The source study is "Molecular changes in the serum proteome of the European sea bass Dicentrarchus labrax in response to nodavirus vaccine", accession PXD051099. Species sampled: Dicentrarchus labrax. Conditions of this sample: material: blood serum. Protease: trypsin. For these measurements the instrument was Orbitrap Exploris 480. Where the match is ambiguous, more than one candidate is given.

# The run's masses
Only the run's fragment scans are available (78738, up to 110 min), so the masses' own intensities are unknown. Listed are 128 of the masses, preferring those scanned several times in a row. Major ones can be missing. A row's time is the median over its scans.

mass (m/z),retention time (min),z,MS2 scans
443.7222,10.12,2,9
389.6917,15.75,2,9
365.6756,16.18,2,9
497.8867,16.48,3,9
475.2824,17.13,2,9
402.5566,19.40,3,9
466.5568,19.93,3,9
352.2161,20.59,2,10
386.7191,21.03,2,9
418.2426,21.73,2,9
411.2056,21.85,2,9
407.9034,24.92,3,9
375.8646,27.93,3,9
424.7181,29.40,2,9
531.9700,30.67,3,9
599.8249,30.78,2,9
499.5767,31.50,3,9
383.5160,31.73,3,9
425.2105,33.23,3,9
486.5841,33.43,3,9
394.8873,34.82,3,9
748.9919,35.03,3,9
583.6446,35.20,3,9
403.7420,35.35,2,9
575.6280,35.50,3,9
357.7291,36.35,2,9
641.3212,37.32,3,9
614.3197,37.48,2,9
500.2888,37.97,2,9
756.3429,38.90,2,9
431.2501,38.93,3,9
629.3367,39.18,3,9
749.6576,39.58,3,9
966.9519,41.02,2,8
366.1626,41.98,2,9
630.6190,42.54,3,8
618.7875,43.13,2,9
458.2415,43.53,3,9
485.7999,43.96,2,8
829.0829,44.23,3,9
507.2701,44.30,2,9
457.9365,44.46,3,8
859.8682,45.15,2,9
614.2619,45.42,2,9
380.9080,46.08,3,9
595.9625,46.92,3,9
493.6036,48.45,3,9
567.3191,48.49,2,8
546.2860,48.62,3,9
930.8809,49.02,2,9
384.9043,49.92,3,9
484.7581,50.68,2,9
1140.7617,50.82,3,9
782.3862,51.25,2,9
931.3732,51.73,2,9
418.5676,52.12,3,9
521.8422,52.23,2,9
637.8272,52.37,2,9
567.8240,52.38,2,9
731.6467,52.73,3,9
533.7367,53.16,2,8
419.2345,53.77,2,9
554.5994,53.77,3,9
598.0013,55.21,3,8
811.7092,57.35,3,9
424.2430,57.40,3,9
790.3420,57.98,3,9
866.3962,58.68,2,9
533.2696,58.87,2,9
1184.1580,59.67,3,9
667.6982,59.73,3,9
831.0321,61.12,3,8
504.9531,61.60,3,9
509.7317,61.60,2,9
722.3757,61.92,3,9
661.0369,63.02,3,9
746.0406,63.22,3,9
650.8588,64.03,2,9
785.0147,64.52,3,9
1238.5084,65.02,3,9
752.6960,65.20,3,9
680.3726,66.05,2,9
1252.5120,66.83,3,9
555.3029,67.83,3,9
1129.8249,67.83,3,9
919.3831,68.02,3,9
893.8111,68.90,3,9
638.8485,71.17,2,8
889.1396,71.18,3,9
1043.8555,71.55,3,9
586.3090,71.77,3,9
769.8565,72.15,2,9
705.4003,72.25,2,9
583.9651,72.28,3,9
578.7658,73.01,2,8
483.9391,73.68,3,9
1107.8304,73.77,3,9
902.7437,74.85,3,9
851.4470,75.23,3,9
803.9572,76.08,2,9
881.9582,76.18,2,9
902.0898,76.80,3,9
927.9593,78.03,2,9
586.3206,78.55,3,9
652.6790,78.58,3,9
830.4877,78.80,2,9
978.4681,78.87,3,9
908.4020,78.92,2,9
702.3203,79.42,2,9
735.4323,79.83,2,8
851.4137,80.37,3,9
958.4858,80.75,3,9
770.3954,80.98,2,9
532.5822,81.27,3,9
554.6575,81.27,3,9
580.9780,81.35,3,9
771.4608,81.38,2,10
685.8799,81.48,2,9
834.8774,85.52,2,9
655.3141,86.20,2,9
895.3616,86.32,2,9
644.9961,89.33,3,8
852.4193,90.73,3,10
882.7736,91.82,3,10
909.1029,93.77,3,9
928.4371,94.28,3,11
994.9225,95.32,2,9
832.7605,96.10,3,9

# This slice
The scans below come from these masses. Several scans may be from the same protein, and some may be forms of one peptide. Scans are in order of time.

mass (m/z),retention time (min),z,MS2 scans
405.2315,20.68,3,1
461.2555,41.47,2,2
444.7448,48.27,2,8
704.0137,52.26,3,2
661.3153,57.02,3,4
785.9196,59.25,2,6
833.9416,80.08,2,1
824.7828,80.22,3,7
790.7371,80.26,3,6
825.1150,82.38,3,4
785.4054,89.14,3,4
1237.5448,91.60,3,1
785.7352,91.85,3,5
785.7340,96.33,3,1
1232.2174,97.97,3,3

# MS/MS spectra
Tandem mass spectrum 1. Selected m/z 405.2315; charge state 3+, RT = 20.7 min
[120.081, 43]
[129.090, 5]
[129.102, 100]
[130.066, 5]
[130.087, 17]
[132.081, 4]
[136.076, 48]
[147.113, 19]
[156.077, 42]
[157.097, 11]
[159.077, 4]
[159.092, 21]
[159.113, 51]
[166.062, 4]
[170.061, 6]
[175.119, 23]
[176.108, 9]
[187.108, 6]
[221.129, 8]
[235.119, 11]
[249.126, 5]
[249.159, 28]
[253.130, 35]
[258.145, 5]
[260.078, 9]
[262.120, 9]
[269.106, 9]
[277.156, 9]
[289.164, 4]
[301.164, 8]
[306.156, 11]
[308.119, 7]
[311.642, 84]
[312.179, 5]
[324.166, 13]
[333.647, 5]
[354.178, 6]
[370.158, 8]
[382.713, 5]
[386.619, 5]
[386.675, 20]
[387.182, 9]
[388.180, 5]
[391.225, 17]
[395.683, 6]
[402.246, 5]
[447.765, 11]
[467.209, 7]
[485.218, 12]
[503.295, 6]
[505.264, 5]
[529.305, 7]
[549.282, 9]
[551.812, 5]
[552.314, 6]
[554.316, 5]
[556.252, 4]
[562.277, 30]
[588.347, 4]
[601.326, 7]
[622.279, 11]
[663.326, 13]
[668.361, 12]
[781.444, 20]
Peptide: GVYILNNKHR
Confidence: 0.95
Protein: Complement C3 (LOC127354389, A0A8C4HN87)
Marked peaks: y1 (175.12); y2 (312.18); y4 (554.32); y5 (668.36); y6 (781.44); y6²⁺ (391.23); y7²⁺ (447.77); y8²⁺ (529.31); b2 (157.10); y6-NH3²⁺ (382.71); a2 (129.10); imm(Y) (136.08)

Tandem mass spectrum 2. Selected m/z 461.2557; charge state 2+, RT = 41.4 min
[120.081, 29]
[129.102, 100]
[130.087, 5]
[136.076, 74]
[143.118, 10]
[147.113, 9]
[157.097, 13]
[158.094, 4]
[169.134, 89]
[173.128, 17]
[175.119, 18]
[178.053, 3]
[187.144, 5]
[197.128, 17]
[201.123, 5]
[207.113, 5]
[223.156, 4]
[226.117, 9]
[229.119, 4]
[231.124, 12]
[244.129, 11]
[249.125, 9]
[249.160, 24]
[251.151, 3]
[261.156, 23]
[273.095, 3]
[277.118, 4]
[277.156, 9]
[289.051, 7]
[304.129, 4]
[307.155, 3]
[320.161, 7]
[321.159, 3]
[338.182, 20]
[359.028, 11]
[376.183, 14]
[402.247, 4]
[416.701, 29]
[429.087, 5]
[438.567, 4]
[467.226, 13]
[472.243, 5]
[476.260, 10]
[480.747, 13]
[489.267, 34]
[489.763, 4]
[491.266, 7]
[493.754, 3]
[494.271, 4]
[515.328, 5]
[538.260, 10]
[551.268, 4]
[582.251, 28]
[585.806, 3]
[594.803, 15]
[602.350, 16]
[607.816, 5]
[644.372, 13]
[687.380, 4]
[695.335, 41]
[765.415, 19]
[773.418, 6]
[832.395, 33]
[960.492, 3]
Against scan 1, this peptide measures about 292.18 Da lighter. The peaks in common include scan 1's b2. Moved by the same mass: scan 1's y5 to 376.18 (y3 here), y6 to 489.27 (y4 here).
Peptide: GVYILN[+0.9840]NK
Confidence: 0.95
Protein: Complement C3 (LOC127354389, A0A8C4HN87)
Marked peaks: y1 (147.11); y2 (261.16); y3 (376.18); y4 (489.27); y5 (602.35); y6 (765.42); b2 (157.10); b3 (320.16); y1-NH3 (130.09); y2-NH3 (244.13); y4-NH3 (472.24); a2 (129.10); imm(Y) (136.08)

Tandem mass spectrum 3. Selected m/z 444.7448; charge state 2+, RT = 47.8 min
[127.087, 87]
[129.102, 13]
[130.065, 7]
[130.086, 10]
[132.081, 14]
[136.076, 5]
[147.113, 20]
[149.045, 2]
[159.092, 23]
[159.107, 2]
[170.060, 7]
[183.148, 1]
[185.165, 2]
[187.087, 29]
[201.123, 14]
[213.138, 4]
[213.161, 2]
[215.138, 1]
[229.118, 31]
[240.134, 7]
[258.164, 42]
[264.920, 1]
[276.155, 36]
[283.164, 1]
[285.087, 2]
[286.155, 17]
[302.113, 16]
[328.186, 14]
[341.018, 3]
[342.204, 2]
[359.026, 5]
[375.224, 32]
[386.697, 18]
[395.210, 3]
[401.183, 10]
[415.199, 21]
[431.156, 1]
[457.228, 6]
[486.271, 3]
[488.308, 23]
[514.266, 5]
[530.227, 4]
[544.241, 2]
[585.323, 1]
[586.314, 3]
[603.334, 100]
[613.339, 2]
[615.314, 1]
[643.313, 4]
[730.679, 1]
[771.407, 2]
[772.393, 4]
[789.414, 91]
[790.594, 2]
Peptide: VWDIVEK
Confidence: 0.99
Protein: Complement C3 (LOC127354389, A0A8C4HN87)
Marked peaks: y1 (147.11); y2 (276.16); y3 (375.22); y4 (488.31); y5 (603.33); y6 (789.41); y6²⁺ (395.21); b2 (286.16); b3 (401.18); b4 (514.27); b5 (613.34); y1-H2O (129.10); y1-NH3 (130.09); y5-H2O (585.32); y6-H2O (771.41); y6-NH3 (772.39); y6-NH3²⁺ (386.70); a4 (486.27); internal IV-CO (185.17); internal DI-CO (201.12); internal IV (213.16); internal DI (229.12); internal WD (302.11); internal DIV (328.19); internal IVE (342.20); internal WDI (415.20); internal DIVE (457.23); imm(W) (159.09)

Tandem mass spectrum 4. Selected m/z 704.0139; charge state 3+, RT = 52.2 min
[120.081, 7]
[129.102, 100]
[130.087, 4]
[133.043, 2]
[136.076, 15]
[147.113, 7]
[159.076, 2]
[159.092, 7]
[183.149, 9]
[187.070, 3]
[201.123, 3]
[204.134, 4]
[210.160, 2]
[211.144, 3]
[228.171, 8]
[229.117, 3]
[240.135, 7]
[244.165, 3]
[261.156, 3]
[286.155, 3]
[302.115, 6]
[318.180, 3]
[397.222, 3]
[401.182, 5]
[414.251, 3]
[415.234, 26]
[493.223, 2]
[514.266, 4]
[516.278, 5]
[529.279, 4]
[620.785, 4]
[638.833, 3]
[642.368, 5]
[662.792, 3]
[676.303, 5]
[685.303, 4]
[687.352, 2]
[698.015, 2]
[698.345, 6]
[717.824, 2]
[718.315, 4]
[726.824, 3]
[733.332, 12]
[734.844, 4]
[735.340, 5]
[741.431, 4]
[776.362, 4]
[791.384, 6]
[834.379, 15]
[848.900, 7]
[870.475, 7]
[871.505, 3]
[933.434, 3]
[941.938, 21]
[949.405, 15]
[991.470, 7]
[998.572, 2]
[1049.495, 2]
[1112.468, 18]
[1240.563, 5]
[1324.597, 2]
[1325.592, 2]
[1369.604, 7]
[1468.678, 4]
Peptide: KVWDIVEKYDTGC[+57.0215]TPGGGK
Confidence: 0.99
Protein: Complement C3 (LOC127354389, A0A8C4HN87)
Marked peaks: y1 (147.11); y2 (204.13); y3 (261.16); y4 (318.18); y5 (415.23); y6 (516.28); y7 (676.30); y8 (733.33); y9 (834.38); y10 (949.41); y11 (1112.47); y12 (1240.56); y12²⁺ (620.79); y13 (1369.60); y13²⁺ (685.30); y14 (1468.68); y14²⁺ (734.84); y15²⁺ (791.38); y16²⁺ (848.90); y17²⁺ (941.94); y18²⁺ (991.47); b2 (228.17); b3 (414.25); b4 (529.28); b5 (642.37); b6 (741.43); b7 (870.48); b8 (998.57); b10²⁺ (638.83); y1-H2O (129.10); y1-NH3 (130.09); y17-NH3²⁺ (933.43); b2-H2O (210.16); b2-NH3 (211.14); b3-NH3 (397.22); p-H2O³⁺ (698.02); p-NH3³⁺ (698.35); internal TG (159.08); internal DI-CO (201.12); internal DI (229.12); internal VW (286.16); internal WD (302.12); internal VWD (401.18); internal VWDI (514.27); imm(C(cam)) (133.04); imm(Y) (136.08); imm(W) (159.09); y14²⁺ iso1 (735.34)

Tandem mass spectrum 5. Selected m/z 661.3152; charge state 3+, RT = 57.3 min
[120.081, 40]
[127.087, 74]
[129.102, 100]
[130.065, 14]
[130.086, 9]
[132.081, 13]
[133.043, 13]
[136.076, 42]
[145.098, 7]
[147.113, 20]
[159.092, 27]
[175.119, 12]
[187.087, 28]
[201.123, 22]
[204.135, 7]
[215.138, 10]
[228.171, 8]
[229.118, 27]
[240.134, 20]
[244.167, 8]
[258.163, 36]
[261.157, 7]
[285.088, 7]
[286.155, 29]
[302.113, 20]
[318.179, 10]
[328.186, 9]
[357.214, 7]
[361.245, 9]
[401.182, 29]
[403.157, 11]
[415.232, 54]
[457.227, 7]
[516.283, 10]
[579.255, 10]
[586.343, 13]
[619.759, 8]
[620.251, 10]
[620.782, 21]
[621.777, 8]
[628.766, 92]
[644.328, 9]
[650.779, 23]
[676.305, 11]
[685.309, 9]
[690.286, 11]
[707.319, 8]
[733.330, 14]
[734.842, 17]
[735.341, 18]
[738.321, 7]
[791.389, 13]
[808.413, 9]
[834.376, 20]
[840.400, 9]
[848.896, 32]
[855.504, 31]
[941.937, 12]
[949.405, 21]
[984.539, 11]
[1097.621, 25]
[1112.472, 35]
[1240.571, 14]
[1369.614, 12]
Against scan 4, the neutral mass is about 128.10 Da lighter. Recurring here: scan 4's y12, y12²⁺, y13, y13²⁺, y14²⁺, y15²⁺, y16²⁺ and y17²⁺. Moved by the same mass: scan 4's b3 to 286.16 (b2 here), b4 to 401.18 (b3 here).
Peptide: VWDIVEKYDTGC[+57.0215]TPGGGK
Confidence: 0.99
Protein: Complement C3 (LOC127354389, A0A8C4HN87)
Marked peaks: y1 (147.11); y2 (204.14); y3 (261.16); y4 (318.18); y5 (415.23); y6 (516.28); y7 (676.31); y8 (733.33); y9 (834.38); y10 (949.41); y11 (1112.47); y12 (1240.57); y12²⁺ (620.78); y13 (1369.61); y13²⁺ (685.31); y14²⁺ (734.84); y15²⁺ (791.39); y16²⁺ (848.90); y17²⁺ (941.94); b2 (286.16); b3 (401.18); y1-H2O (129.10); y1-NH3 (130.09); a2 (258.16); internal DIV (328.19); internal VEK (357.21); internal DIVE (457.23); imm(C(cam)) (133.04); imm(Y) (136.08); imm(W) (159.09); y14²⁺ iso1 (735.34)

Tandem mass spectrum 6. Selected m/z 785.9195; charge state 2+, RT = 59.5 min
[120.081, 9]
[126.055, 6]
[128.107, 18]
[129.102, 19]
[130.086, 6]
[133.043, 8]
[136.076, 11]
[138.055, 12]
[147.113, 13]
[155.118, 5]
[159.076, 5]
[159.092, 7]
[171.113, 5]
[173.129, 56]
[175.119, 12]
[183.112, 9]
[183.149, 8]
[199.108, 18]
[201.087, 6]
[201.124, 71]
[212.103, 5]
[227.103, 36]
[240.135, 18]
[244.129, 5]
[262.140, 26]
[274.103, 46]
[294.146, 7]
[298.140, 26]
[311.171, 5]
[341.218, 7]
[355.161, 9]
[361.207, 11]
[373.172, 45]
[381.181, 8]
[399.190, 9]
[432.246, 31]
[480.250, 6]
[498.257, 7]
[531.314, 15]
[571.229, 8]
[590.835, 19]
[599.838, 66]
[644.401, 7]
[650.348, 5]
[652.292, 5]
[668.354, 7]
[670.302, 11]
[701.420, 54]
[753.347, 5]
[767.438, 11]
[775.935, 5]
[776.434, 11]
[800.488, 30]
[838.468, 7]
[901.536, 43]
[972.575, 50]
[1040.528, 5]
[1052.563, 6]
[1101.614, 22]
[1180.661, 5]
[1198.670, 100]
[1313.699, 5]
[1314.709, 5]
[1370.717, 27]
Peptide: VTGDPEATVGLVAVDK
Confidence: 0.99
Protein: Complement C3 (LOC127354389, A0A8C4HN87)
Marked peaks: y1 (147.11); y2 (262.14); y3 (361.21); y4 (432.25); y5 (531.31); y6 (644.40); y7 (701.42); y8 (800.49); y9 (901.54); y10 (972.58); y11 (1101.61); y12 (1198.67); y12²⁺ (599.84); y13 (1313.70); y14 (1370.72); b2 (201.12); b4 (373.17); b7 (670.30); b11 (1040.53); y1-H2O (129.10); y1-NH3 (130.09); y2-H2O (244.13); y12-H2O (1180.66); y12-H2O²⁺ (590.84); b2-H2O (183.11); b3-H2O (240.14); b4-H2O (355.16); b7-H2O (652.29); b8-H2O (753.35); a2 (173.13); internal TG (159.08); internal GL (171.11); internal PE-CO (199.11); internal EA (201.09); internal PE (227.10); internal TGD (274.10); internal PEA (298.14); internal GLVA (341.22); internal PEAT (399.19); internal PEATV (498.26); y13 iso1 (1314.71)

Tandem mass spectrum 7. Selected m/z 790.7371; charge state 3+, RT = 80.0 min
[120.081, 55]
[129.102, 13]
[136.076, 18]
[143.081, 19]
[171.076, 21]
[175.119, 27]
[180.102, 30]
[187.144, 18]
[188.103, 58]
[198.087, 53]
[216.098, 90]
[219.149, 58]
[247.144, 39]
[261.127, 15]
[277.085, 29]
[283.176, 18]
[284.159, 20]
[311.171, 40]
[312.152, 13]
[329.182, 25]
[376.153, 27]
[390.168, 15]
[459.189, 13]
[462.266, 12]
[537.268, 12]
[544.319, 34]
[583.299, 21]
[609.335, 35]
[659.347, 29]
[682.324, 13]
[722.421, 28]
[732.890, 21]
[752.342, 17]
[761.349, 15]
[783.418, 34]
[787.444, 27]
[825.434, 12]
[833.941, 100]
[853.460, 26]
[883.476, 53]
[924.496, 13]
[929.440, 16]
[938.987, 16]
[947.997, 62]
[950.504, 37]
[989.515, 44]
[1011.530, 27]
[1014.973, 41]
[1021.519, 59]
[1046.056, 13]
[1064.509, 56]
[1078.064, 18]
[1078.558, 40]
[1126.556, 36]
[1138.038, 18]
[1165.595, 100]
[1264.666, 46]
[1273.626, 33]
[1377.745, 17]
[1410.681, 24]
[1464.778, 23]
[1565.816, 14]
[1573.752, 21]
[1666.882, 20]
Peptide: NTIM[+15.9949]EVTTSLVSQYKDQLQR
Confidence: 0.99
Protein: Complement C3 (LOC127354389, A0A8C4HN87)
Marked peaks: y1 (175.12); y4 (544.32); y5 (659.35); y6 (787.44); y7 (950.50); y8 (1078.56); y9 (1165.60); y9²⁺ (583.30); y10 (1264.67); y11 (1377.75); y12 (1464.78); y12²⁺ (732.89); y13 (1565.82); y13²⁺ (783.42); y14 (1666.88); y14²⁺ (833.94); y15²⁺ (883.48); y16²⁺ (948.00); y17²⁺ (1021.52); y18²⁺ (1078.06); b2 (216.10); b3 (329.18); y14-NH3²⁺ (825.43); y16-H2O²⁺ (938.99); y17-CH4SO²⁺ (989.52); y18-CH4SO²⁺ (1046.06); b2-H2O (198.09); b3-H2O (311.17); b3-NH3 (312.15); b4-NH3 (459.19); a2 (188.10); internal IM[+15.9949] (261.13); internal M[+15.9949]E (277.09); internal M[+15.9949]EV (376.15); internal IM[+15.9949]E (390.17); imm(Y) (136.08)

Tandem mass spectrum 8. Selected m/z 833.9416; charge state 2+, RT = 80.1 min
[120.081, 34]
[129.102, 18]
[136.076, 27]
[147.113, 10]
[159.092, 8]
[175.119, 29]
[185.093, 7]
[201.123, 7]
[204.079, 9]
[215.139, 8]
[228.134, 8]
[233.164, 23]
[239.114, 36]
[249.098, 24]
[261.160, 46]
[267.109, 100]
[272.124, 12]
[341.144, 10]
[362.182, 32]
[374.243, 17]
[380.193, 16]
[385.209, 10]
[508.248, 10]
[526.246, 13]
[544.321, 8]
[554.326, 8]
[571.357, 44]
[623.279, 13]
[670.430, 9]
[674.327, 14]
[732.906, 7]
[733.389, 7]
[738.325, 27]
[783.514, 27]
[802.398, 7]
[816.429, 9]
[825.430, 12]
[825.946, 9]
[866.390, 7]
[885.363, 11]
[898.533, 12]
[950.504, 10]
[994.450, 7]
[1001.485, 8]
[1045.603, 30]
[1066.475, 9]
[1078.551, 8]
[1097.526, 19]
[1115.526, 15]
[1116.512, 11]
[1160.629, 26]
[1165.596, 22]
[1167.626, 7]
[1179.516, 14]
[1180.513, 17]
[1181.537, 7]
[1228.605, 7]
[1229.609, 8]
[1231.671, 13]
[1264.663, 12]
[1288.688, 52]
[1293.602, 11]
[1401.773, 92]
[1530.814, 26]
Against scan 7, the neutral mass is about 703.32 Da lighter. The peaks in common include scan 7's y1, y4, y7, y9 and y10.
Peptide: TTSLVSQYKDQLQR
Confidence: 0.90
Protein: Complement C3 (LOC127354389, A0A8C4HN87)
Marked peaks: y1 (175.12); y4 (544.32); y7 (950.50); y9 (1165.60); y10 (1264.66); b2-H2O (185.09); b3-H2O (272.12); b4-H2O (385.21); p-NH3²⁺ (825.43); imm(Y) (136.08)

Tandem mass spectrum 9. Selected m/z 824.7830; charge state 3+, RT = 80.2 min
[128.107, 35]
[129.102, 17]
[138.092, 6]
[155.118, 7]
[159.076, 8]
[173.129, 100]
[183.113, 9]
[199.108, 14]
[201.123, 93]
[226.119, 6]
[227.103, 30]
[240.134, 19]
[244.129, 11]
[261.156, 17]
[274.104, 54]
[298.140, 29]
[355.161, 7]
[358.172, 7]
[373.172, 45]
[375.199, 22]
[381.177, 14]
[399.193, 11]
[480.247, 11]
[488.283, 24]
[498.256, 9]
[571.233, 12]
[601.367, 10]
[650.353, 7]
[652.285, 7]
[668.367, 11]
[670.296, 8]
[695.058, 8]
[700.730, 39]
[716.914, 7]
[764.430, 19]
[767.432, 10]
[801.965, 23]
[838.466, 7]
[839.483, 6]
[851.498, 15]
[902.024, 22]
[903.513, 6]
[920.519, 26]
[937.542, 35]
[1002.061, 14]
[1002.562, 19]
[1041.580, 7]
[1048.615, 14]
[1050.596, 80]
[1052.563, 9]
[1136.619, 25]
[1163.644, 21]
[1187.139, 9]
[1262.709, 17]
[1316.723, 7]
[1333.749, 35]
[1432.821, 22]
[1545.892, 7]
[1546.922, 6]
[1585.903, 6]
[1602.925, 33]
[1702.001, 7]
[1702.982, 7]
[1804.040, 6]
Compared with scan 6, this peptide measures about 901.50 Da heavier. The peaks in common include that scan's b2 and b4. Moved by the same mass: that scan's y1 to 1048.62 (y9 here), y2 to 1163.64 (y10 here), y3 to 1262.71 (y11 here), y4 to 1333.75 (y12 here), y5 to 1432.82 (y13 here).
Peptide: VTGDPEATVGLVAVDKGVYILNNK
Confidence: 0.99
Protein: Complement C3 (LOC127354389, A0A8C4HN87)
Marked peaks: y2 (261.16); y3 (375.20); y4 (488.28); y5 (601.37); y6 (764.43); y8 (920.52); y9 (1048.62); y10 (1163.64); y11 (1262.71); y12 (1333.75); y13 (1432.82); y13²⁺ (716.91); y14 (1545.89); y15 (1602.93); y15²⁺ (801.97); y16 (1702.00); y16²⁺ (851.50); y17²⁺ (902.02); y18²⁺ (937.54); y19²⁺ (1002.06); y20²⁺ (1050.60); y22²⁺ (1136.62); y23²⁺ (1187.14); b2 (201.12); b4 (373.17); y1-H2O (129.10); y2-NH3 (244.13); y3-NH3 (358.17); y12-NH3 (1316.72); y15-NH3 (1585.90); y20-H2O²⁺ (1041.58); b2-H2O (183.11); b3-H2O (240.13); b4-H2O (355.16); a2 (173.13); internal TG (159.08); internal PE-CO (199.11); internal PE (227.10); internal TGD (274.10); internal PEA (298.14); internal PEATV (498.26); y19²⁺ iso1 (1002.56)

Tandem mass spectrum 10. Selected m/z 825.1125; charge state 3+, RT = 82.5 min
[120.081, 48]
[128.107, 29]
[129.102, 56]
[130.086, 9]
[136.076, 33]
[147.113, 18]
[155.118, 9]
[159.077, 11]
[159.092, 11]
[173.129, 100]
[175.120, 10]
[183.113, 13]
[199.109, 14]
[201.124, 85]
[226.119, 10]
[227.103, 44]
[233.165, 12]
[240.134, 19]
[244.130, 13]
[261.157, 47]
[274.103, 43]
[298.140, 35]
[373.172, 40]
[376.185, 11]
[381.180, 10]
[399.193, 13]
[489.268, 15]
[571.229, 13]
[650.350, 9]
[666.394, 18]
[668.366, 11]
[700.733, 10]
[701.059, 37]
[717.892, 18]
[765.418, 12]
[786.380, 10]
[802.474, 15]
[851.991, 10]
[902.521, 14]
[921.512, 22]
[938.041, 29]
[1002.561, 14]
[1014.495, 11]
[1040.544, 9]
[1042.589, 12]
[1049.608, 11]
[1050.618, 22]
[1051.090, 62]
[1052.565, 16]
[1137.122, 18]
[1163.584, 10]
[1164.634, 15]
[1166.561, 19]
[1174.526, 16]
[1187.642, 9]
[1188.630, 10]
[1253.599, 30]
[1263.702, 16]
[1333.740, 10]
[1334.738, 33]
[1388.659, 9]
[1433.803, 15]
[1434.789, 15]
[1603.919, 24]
Relative to scan 9, the neutral mass is about 0.99 Da heavier. The peaks in common include scan 9's b2, b4 and y2. Moved by the same mass: scan 9's y3 to 376.19, y4 to 489.27, y6 to 765.42, y8 to 921.51, y9 to 1049.61.
Peptide: VTGDPEATVGLVAVDKGVYILN[+0.9840]NK
Confidence: 0.95
Protein: Complement C3 (LOC127354389, A0A8C4HN87)
Marked peaks: y1 (147.11); y2 (261.16); y3 (376.19); y4 (489.27); y6 (765.42); y8 (921.51); y9 (1049.61); y10 (1164.63); y11 (1263.70); y12 (1334.74); y13 (1433.80); y15 (1603.92); y16²⁺ (851.99); y17²⁺ (902.52); y18²⁺ (938.04); y19²⁺ (1002.56); y20²⁺ (1051.09); y22²⁺ (1137.12); y23²⁺ (1187.64); b2 (201.12); b4 (373.17); b11 (1040.54); y1-H2O (129.10); y1-NH3 (130.09); y2-NH3 (244.13); y20-NH3²⁺ (1042.59); b2-H2O (183.11); b3-H2O (240.13); a2 (173.13); internal TG (159.08); internal PE-CO (199.11); internal PE (227.10); internal TGD (274.10); internal PEA (298.14); internal PEAT (399.19); imm(Y) (136.08)

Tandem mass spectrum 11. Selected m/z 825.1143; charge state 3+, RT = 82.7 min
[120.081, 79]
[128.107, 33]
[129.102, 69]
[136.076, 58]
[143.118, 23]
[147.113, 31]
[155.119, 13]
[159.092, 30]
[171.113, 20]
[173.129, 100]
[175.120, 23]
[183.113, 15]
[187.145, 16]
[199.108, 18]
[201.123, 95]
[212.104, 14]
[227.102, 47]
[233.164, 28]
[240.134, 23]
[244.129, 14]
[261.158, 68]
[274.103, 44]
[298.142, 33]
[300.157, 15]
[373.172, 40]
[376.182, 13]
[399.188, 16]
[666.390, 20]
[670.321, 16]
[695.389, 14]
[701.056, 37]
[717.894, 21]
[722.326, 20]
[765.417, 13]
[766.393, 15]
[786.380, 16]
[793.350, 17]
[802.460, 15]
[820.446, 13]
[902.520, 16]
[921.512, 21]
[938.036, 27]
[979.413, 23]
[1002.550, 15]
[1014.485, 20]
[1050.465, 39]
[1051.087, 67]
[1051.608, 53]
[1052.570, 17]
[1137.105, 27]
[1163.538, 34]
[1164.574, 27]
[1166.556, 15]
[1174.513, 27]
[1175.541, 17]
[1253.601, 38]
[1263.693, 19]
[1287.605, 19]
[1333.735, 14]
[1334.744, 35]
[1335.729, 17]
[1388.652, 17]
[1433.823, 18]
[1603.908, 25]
Same precursor as scan 10 and at about the same time. The peaks in common include that scan's y12, y13, y15, y17²⁺, y18²⁺, y19²⁺, y20²⁺ and y22²⁺.
Peptide: VTGDPEATVGLVAVDKGVYILN[+0.9840]NK
Confidence: 0.95
Protein: Complement C3 (LOC127354389, A0A8C4HN87)
Marked peaks: y1 (147.11); y2 (261.16); y3 (376.18); y6 (765.42); y8 (921.51); y11 (1263.69); y12 (1334.74); y13 (1433.82); y15 (1603.91); y15²⁺ (802.46); y17²⁺ (902.52); y18²⁺ (938.04); y19²⁺ (1002.55); y20²⁺ (1051.09); y22²⁺ (1137.11); b2 (201.12); b4 (373.17); y1-H2O (129.10); y2-NH3 (244.13); b2-H2O (183.11); b3-H2O (240.13); a2 (173.13); internal GL-CO (143.12); internal GL (171.11); internal PE-CO (199.11); internal PE (227.10); internal TGD (274.10); internal PEA (298.14); internal PEAT (399.19); imm(Y) (136.08)

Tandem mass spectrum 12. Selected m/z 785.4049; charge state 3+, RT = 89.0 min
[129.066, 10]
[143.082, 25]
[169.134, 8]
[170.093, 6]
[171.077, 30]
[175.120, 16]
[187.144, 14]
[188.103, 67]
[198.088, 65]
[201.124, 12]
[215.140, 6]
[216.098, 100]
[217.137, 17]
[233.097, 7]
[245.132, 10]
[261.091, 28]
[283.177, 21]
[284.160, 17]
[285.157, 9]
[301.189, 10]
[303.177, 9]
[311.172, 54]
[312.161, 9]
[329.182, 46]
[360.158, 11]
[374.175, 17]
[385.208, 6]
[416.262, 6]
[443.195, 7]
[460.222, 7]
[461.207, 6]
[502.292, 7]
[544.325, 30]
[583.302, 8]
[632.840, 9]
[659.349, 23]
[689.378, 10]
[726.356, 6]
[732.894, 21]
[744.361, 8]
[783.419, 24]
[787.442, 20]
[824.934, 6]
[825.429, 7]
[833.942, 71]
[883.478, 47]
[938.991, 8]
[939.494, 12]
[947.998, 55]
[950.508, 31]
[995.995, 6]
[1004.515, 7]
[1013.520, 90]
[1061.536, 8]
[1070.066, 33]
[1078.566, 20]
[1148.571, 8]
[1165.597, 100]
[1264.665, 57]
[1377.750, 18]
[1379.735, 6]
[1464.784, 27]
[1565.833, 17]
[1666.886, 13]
Compared with scan 7, the neutral mass is about 16.00 Da lighter. The peaks in common include that scan's y12, y12²⁺, y13, y13²⁺, y14, y14²⁺, y15²⁺ and y16²⁺. Shifted by that mass, divided by the ion's charge: that scan's y17²⁺ to 1013.52, y18²⁺ to 1070.07.
Peptide: NTIMEVTTSLVSQYKDQLQR
Confidence: 0.99
Protein: Complement C3 (LOC127354389, A0A8C4HN87)
Marked peaks: y1 (175.12); y2 (303.18); y3 (416.26); y4 (544.33); y5 (659.35); y6 (787.44); y7 (950.51); y8 (1078.57); y9 (1165.60); y9²⁺ (583.30); y10 (1264.67); y10²⁺ (632.84); y11 (1377.75); y11²⁺ (689.38); y12 (1464.78); y12²⁺ (732.89); y13 (1565.83); y13²⁺ (783.42); y14 (1666.89); y14²⁺ (833.94); y15²⁺ (883.48); y16²⁺ (948.00); y17²⁺ (1013.52); y18²⁺ (1070.07); b2 (216.10); b3 (329.18); b4 (460.22); y8-NH3 (1061.54); y9-NH3 (1148.57); y14-H2O²⁺ (824.93); y14-NH3²⁺ (825.43); y16-H2O²⁺ (938.99); y16-NH3²⁺ (939.49); y17-H2O²⁺ (1004.52); b2-H2O (198.09); b3-H2O (311.17); b4-NH3 (443.20); a2 (188.10); a3 (301.19); internal TI-CO (187.14); internal VT (201.12); internal TI (215.14); internal IM-CO (217.14); internal ME-CO (233.10); internal IM (245.13); internal ME (261.09); internal MEV (360.16); internal IME (374.18); internal MEVT (461.21)

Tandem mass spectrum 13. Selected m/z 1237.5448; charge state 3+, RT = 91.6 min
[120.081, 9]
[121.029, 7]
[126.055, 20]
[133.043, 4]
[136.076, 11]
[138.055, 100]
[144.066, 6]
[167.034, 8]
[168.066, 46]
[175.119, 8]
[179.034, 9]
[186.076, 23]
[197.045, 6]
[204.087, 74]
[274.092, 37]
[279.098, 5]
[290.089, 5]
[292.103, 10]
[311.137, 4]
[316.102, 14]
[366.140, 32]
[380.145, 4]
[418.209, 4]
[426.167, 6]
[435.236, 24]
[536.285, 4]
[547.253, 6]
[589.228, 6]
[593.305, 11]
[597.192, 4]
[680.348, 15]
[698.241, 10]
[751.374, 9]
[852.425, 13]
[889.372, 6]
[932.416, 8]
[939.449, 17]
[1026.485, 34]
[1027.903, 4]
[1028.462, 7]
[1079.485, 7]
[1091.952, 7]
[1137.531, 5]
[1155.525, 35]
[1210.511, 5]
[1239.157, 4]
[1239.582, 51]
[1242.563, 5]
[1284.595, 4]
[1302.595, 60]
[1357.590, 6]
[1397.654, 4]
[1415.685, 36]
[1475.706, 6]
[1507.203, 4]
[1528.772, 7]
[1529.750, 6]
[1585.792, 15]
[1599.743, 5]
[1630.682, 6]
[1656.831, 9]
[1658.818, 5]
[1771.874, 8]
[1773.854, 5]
Peptide: YDTGC[+57.0215]TPGGGKDSM[+15.9949]SVFYDAGLLFESSTASGTPYR
Confidence: 0.98
Protein: Complement C3 (LOC127354389, A0A8C4HN87)
Marked peaks: y1 (175.12); y3 (435.24); y4 (536.29); y5 (593.31); y6 (680.35); y7 (751.37); y8 (852.43); y9 (939.45); y10 (1026.49); y11 (1155.53); y12 (1302.60); y13 (1415.69); y14 (1528.77); y15 (1585.79); y16 (1656.83); y17 (1771.87); y29²⁺ (1507.20); b2 (279.10); b3 (380.15); b5 (597.19); b6 (698.24); b19²⁺ (1027.90); b21²⁺ (1091.95); y3-NH3 (418.21); y11-H2O (1137.53); y12-H2O (1284.60); y13-H2O (1397.65); y23-H2O²⁺ (1242.56); internal FYD (426.17); imm(F) (120.08); imm(C(cam)) (133.04); imm(Y) (136.08)

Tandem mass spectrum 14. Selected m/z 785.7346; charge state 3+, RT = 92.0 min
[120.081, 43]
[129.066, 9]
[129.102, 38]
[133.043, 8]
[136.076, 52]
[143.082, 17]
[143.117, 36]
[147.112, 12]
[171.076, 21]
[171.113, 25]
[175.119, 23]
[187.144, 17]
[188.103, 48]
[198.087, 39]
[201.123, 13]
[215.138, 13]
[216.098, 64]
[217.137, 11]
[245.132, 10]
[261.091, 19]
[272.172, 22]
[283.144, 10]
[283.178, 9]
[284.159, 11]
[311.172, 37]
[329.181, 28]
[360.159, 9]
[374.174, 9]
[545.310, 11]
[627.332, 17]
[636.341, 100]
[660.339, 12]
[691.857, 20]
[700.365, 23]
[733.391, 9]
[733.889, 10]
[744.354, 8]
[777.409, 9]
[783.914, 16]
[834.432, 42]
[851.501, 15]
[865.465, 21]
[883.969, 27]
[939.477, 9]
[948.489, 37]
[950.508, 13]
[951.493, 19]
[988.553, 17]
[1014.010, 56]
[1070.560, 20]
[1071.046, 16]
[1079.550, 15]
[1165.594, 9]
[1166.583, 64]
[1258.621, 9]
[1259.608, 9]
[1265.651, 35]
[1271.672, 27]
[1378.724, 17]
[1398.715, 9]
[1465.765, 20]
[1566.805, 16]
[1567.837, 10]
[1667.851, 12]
Compared with scan 12, the neutral mass is about 0.99 Da heavier. Shared peaks include that scan's b2, b3 and y1. Shifted by that mass: scan 12's y4 to 545.31, y5 to 660.34, y7 to 951.49, y8 to 1079.55, y9 to 1166.58.
Peptide: NTIMEVTTSLVSQYKDQLQ[+0.9840]R
Confidence: 0.60
Next best: NTIMEVTTSLVSQYKDQ[+0.9840]LQR (confidence 0.35)
Protein: Complement C3 (LOC127354389, A0A8C4HN87)
Marked peaks, taking the likeliest candidate: y1 (175.12); y4 (545.31); y5 (660.34); y7 (951.49); y8 (1079.55); y9 (1166.58); y10 (1265.65); y11 (1378.72); y12 (1465.77); y12²⁺ (733.39); y13 (1566.81); y13²⁺ (783.91); y14 (1667.85); y14²⁺ (834.43); y15²⁺ (883.97); y16²⁺ (948.49); y17²⁺ (1014.01); y18²⁺ (1070.56); b2 (216.10); b3 (329.18); y16-H2O²⁺ (939.48); b2-H2O (198.09); b3-H2O (311.17); b12-H2O (1258.62); b12-NH3 (1259.61); a2 (188.10); internal TI-CO (187.14); internal VT (201.12); internal TI (215.14); internal IM-CO (217.14); internal IM (245.13); internal ME (261.09); internal MEV (360.16); internal IME (374.17); imm(Y) (136.08); y12²⁺ iso1 (733.89)

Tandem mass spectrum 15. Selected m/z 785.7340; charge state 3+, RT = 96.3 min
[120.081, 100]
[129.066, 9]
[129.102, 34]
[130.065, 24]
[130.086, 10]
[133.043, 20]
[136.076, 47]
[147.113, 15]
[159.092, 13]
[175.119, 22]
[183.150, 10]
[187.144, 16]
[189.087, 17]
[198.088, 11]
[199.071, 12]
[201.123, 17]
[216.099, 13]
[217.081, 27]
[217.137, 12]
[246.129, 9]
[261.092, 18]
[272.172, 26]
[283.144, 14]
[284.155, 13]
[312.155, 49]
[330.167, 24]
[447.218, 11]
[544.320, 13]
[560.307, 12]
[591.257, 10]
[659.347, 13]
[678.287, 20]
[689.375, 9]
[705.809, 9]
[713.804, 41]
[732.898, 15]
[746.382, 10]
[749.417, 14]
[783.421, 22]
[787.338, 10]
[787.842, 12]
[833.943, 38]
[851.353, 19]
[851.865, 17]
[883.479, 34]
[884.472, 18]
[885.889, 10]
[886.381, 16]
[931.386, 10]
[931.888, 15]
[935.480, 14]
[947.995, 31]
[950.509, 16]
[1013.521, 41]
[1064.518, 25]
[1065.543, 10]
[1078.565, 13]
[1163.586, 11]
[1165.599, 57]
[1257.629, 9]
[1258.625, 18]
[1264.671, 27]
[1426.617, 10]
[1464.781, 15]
Relative to scan 12, the neutral mass is about 0.99 Da heavier. Shared peaks include scan 12's y11²⁺, y12, y12²⁺, y13²⁺, y14²⁺, y15²⁺, y16²⁺ and y17²⁺. Shifted by that mass: that scan's b2 to 217.08, b3 to 330.17.
Peptide: N[+0.9840]TIMEVTTSLVSQYKDQLQR
Confidence: 0.85
Protein: Complement C3 (LOC127354389, A0A8C4HN87)
Marked peaks: y1 (175.12); y4 (544.32); y5 (659.35); y7 (950.51); y8 (1078.57); y9 (1165.60); y10 (1264.67); y11²⁺ (689.38); y12 (1464.78); y12²⁺ (732.90); y13²⁺ (783.42); y14²⁺ (833.94); y15²⁺ (883.48); y16²⁺ (948.00); y17²⁺ (1013.52); b2 (217.08); b3 (330.17); b2-H2O (199.07); b3-H2O (312.16); a2 (189.09); internal SQ-H2O (198.09); internal VT (201.12); internal SQ (216.10); internal ME (261.09); imm(Y) (136.08)

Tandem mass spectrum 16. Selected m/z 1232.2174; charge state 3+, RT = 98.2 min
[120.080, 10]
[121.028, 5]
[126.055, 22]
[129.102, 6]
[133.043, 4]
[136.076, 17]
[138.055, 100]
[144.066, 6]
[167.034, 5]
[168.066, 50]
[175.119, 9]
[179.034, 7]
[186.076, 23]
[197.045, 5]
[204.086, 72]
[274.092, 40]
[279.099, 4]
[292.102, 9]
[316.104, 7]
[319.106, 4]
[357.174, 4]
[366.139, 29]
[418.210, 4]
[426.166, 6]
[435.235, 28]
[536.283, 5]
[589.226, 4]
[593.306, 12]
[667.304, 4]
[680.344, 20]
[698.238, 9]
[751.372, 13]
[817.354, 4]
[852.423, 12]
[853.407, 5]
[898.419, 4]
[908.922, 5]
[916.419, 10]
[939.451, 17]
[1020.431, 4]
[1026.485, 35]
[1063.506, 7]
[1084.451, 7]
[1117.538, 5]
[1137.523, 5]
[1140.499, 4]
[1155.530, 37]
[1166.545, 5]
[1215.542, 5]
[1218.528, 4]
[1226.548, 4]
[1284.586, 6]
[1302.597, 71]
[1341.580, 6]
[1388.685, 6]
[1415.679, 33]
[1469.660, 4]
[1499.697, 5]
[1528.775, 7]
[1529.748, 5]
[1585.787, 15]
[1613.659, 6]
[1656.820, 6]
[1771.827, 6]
Compared with scan 13, this peptide measures about 15.98 Da lighter. The peaks in common include scan 13's y9, y10, y11, y12, y13, y14, y15 and y16.
Peptide: YDTGC[+57.0215]TPGGGKDSMSVFYDAGLLFESSTASGTPYR
Confidence: 0.99
Protein: Complement C3 (LOC127354389, A0A8C4HN87)
Marked peaks: y1 (175.12); y3 (435.24); y4 (536.28); y5 (593.31); y6 (680.34); y7 (751.37); y8 (852.42); y9 (939.45); y10 (1026.49); y11 (1155.53); y12 (1302.60); y13 (1415.68); y14 (1528.78); y15 (1585.79); y16 (1656.82); b2 (279.10); b6 (698.24); b16 (1613.66); y3-NH3 (418.21); y11-H2O (1137.52); y12-H2O (1284.59); p-NH3³⁺ (1226.55); internal TGC[+57.0215] (319.11); internal DAGL (357.17); internal FYD (426.17); imm(F) (120.08); imm(C(cam)) (133.04); imm(Y) (136.08)

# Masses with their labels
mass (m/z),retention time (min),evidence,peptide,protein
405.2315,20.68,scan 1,GVYILNNKHR,Complement C3 (A0A8C4HN87)
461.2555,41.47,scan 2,GVYILN[+0.9840]NK,Complement C3 (A0A8C4HN87)
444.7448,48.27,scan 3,VWDIVEK,Complement C3 (A0A8C4HN87)
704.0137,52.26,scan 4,KVWDIVEKYDTGC[+57.0215]TPGGGK,Complement C3 (A0A8C4HN87)
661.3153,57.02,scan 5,VWDIVEKYDTGC[+57.0215]TPGGGK,Complement C3 (A0A8C4HN87)
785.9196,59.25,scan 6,VTGDPEATVGLVAVDK,Complement C3 (A0A8C4HN87)
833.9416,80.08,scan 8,TTSLVSQYKDQLQR,Complement C3 (A0A8C4HN87)
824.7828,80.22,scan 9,VTGDPEATVGLVAVDKGVYILNNK,Complement C3 (A0A8C4HN87)
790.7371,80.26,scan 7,NTIM[+15.9949]EVTTSLVSQYKDQLQR,Complement C3 (A0A8C4HN87)
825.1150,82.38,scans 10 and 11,VTGDPEATVGLVAVDKGVYILN[+0.9840]NK,Complement C3 (A0A8C4HN87)
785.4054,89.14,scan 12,NTIMEVTTSLVSQYKDQLQR,Complement C3 (A0A8C4HN87)
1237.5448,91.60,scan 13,YDTGC[+57.0215]TPGGGKDSM[+15.9949]SVFYDAGLLFESSTASGTPYR,Complement C3 (A0A8C4HN87)
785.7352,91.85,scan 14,NTIMEVTTSLVSQYKDQLQ[+0.9840]R (site uncertain),Complement C3 (A0A8C4HN87)
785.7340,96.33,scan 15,N[+0.9840]TIMEVTTSLVSQYKDQLQR,Complement C3 (A0A8C4HN87)
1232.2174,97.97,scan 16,YDTGC[+57.0215]TPGGGKDSMSVFYDAGLLFESSTASGTPYR,Complement C3 (A0A8C4HN87)

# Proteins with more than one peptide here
- Scans 1, 2, 3, 4, 5, 6, 7, 8, 9, 10, 11, 12, 13, 14, 15 and 16: 10 peptides of Complement C3 (LOC127354389, A0A8C4HN87). These scans cover residues 572-597, 602-644 and 658-677 of its 1641 residues.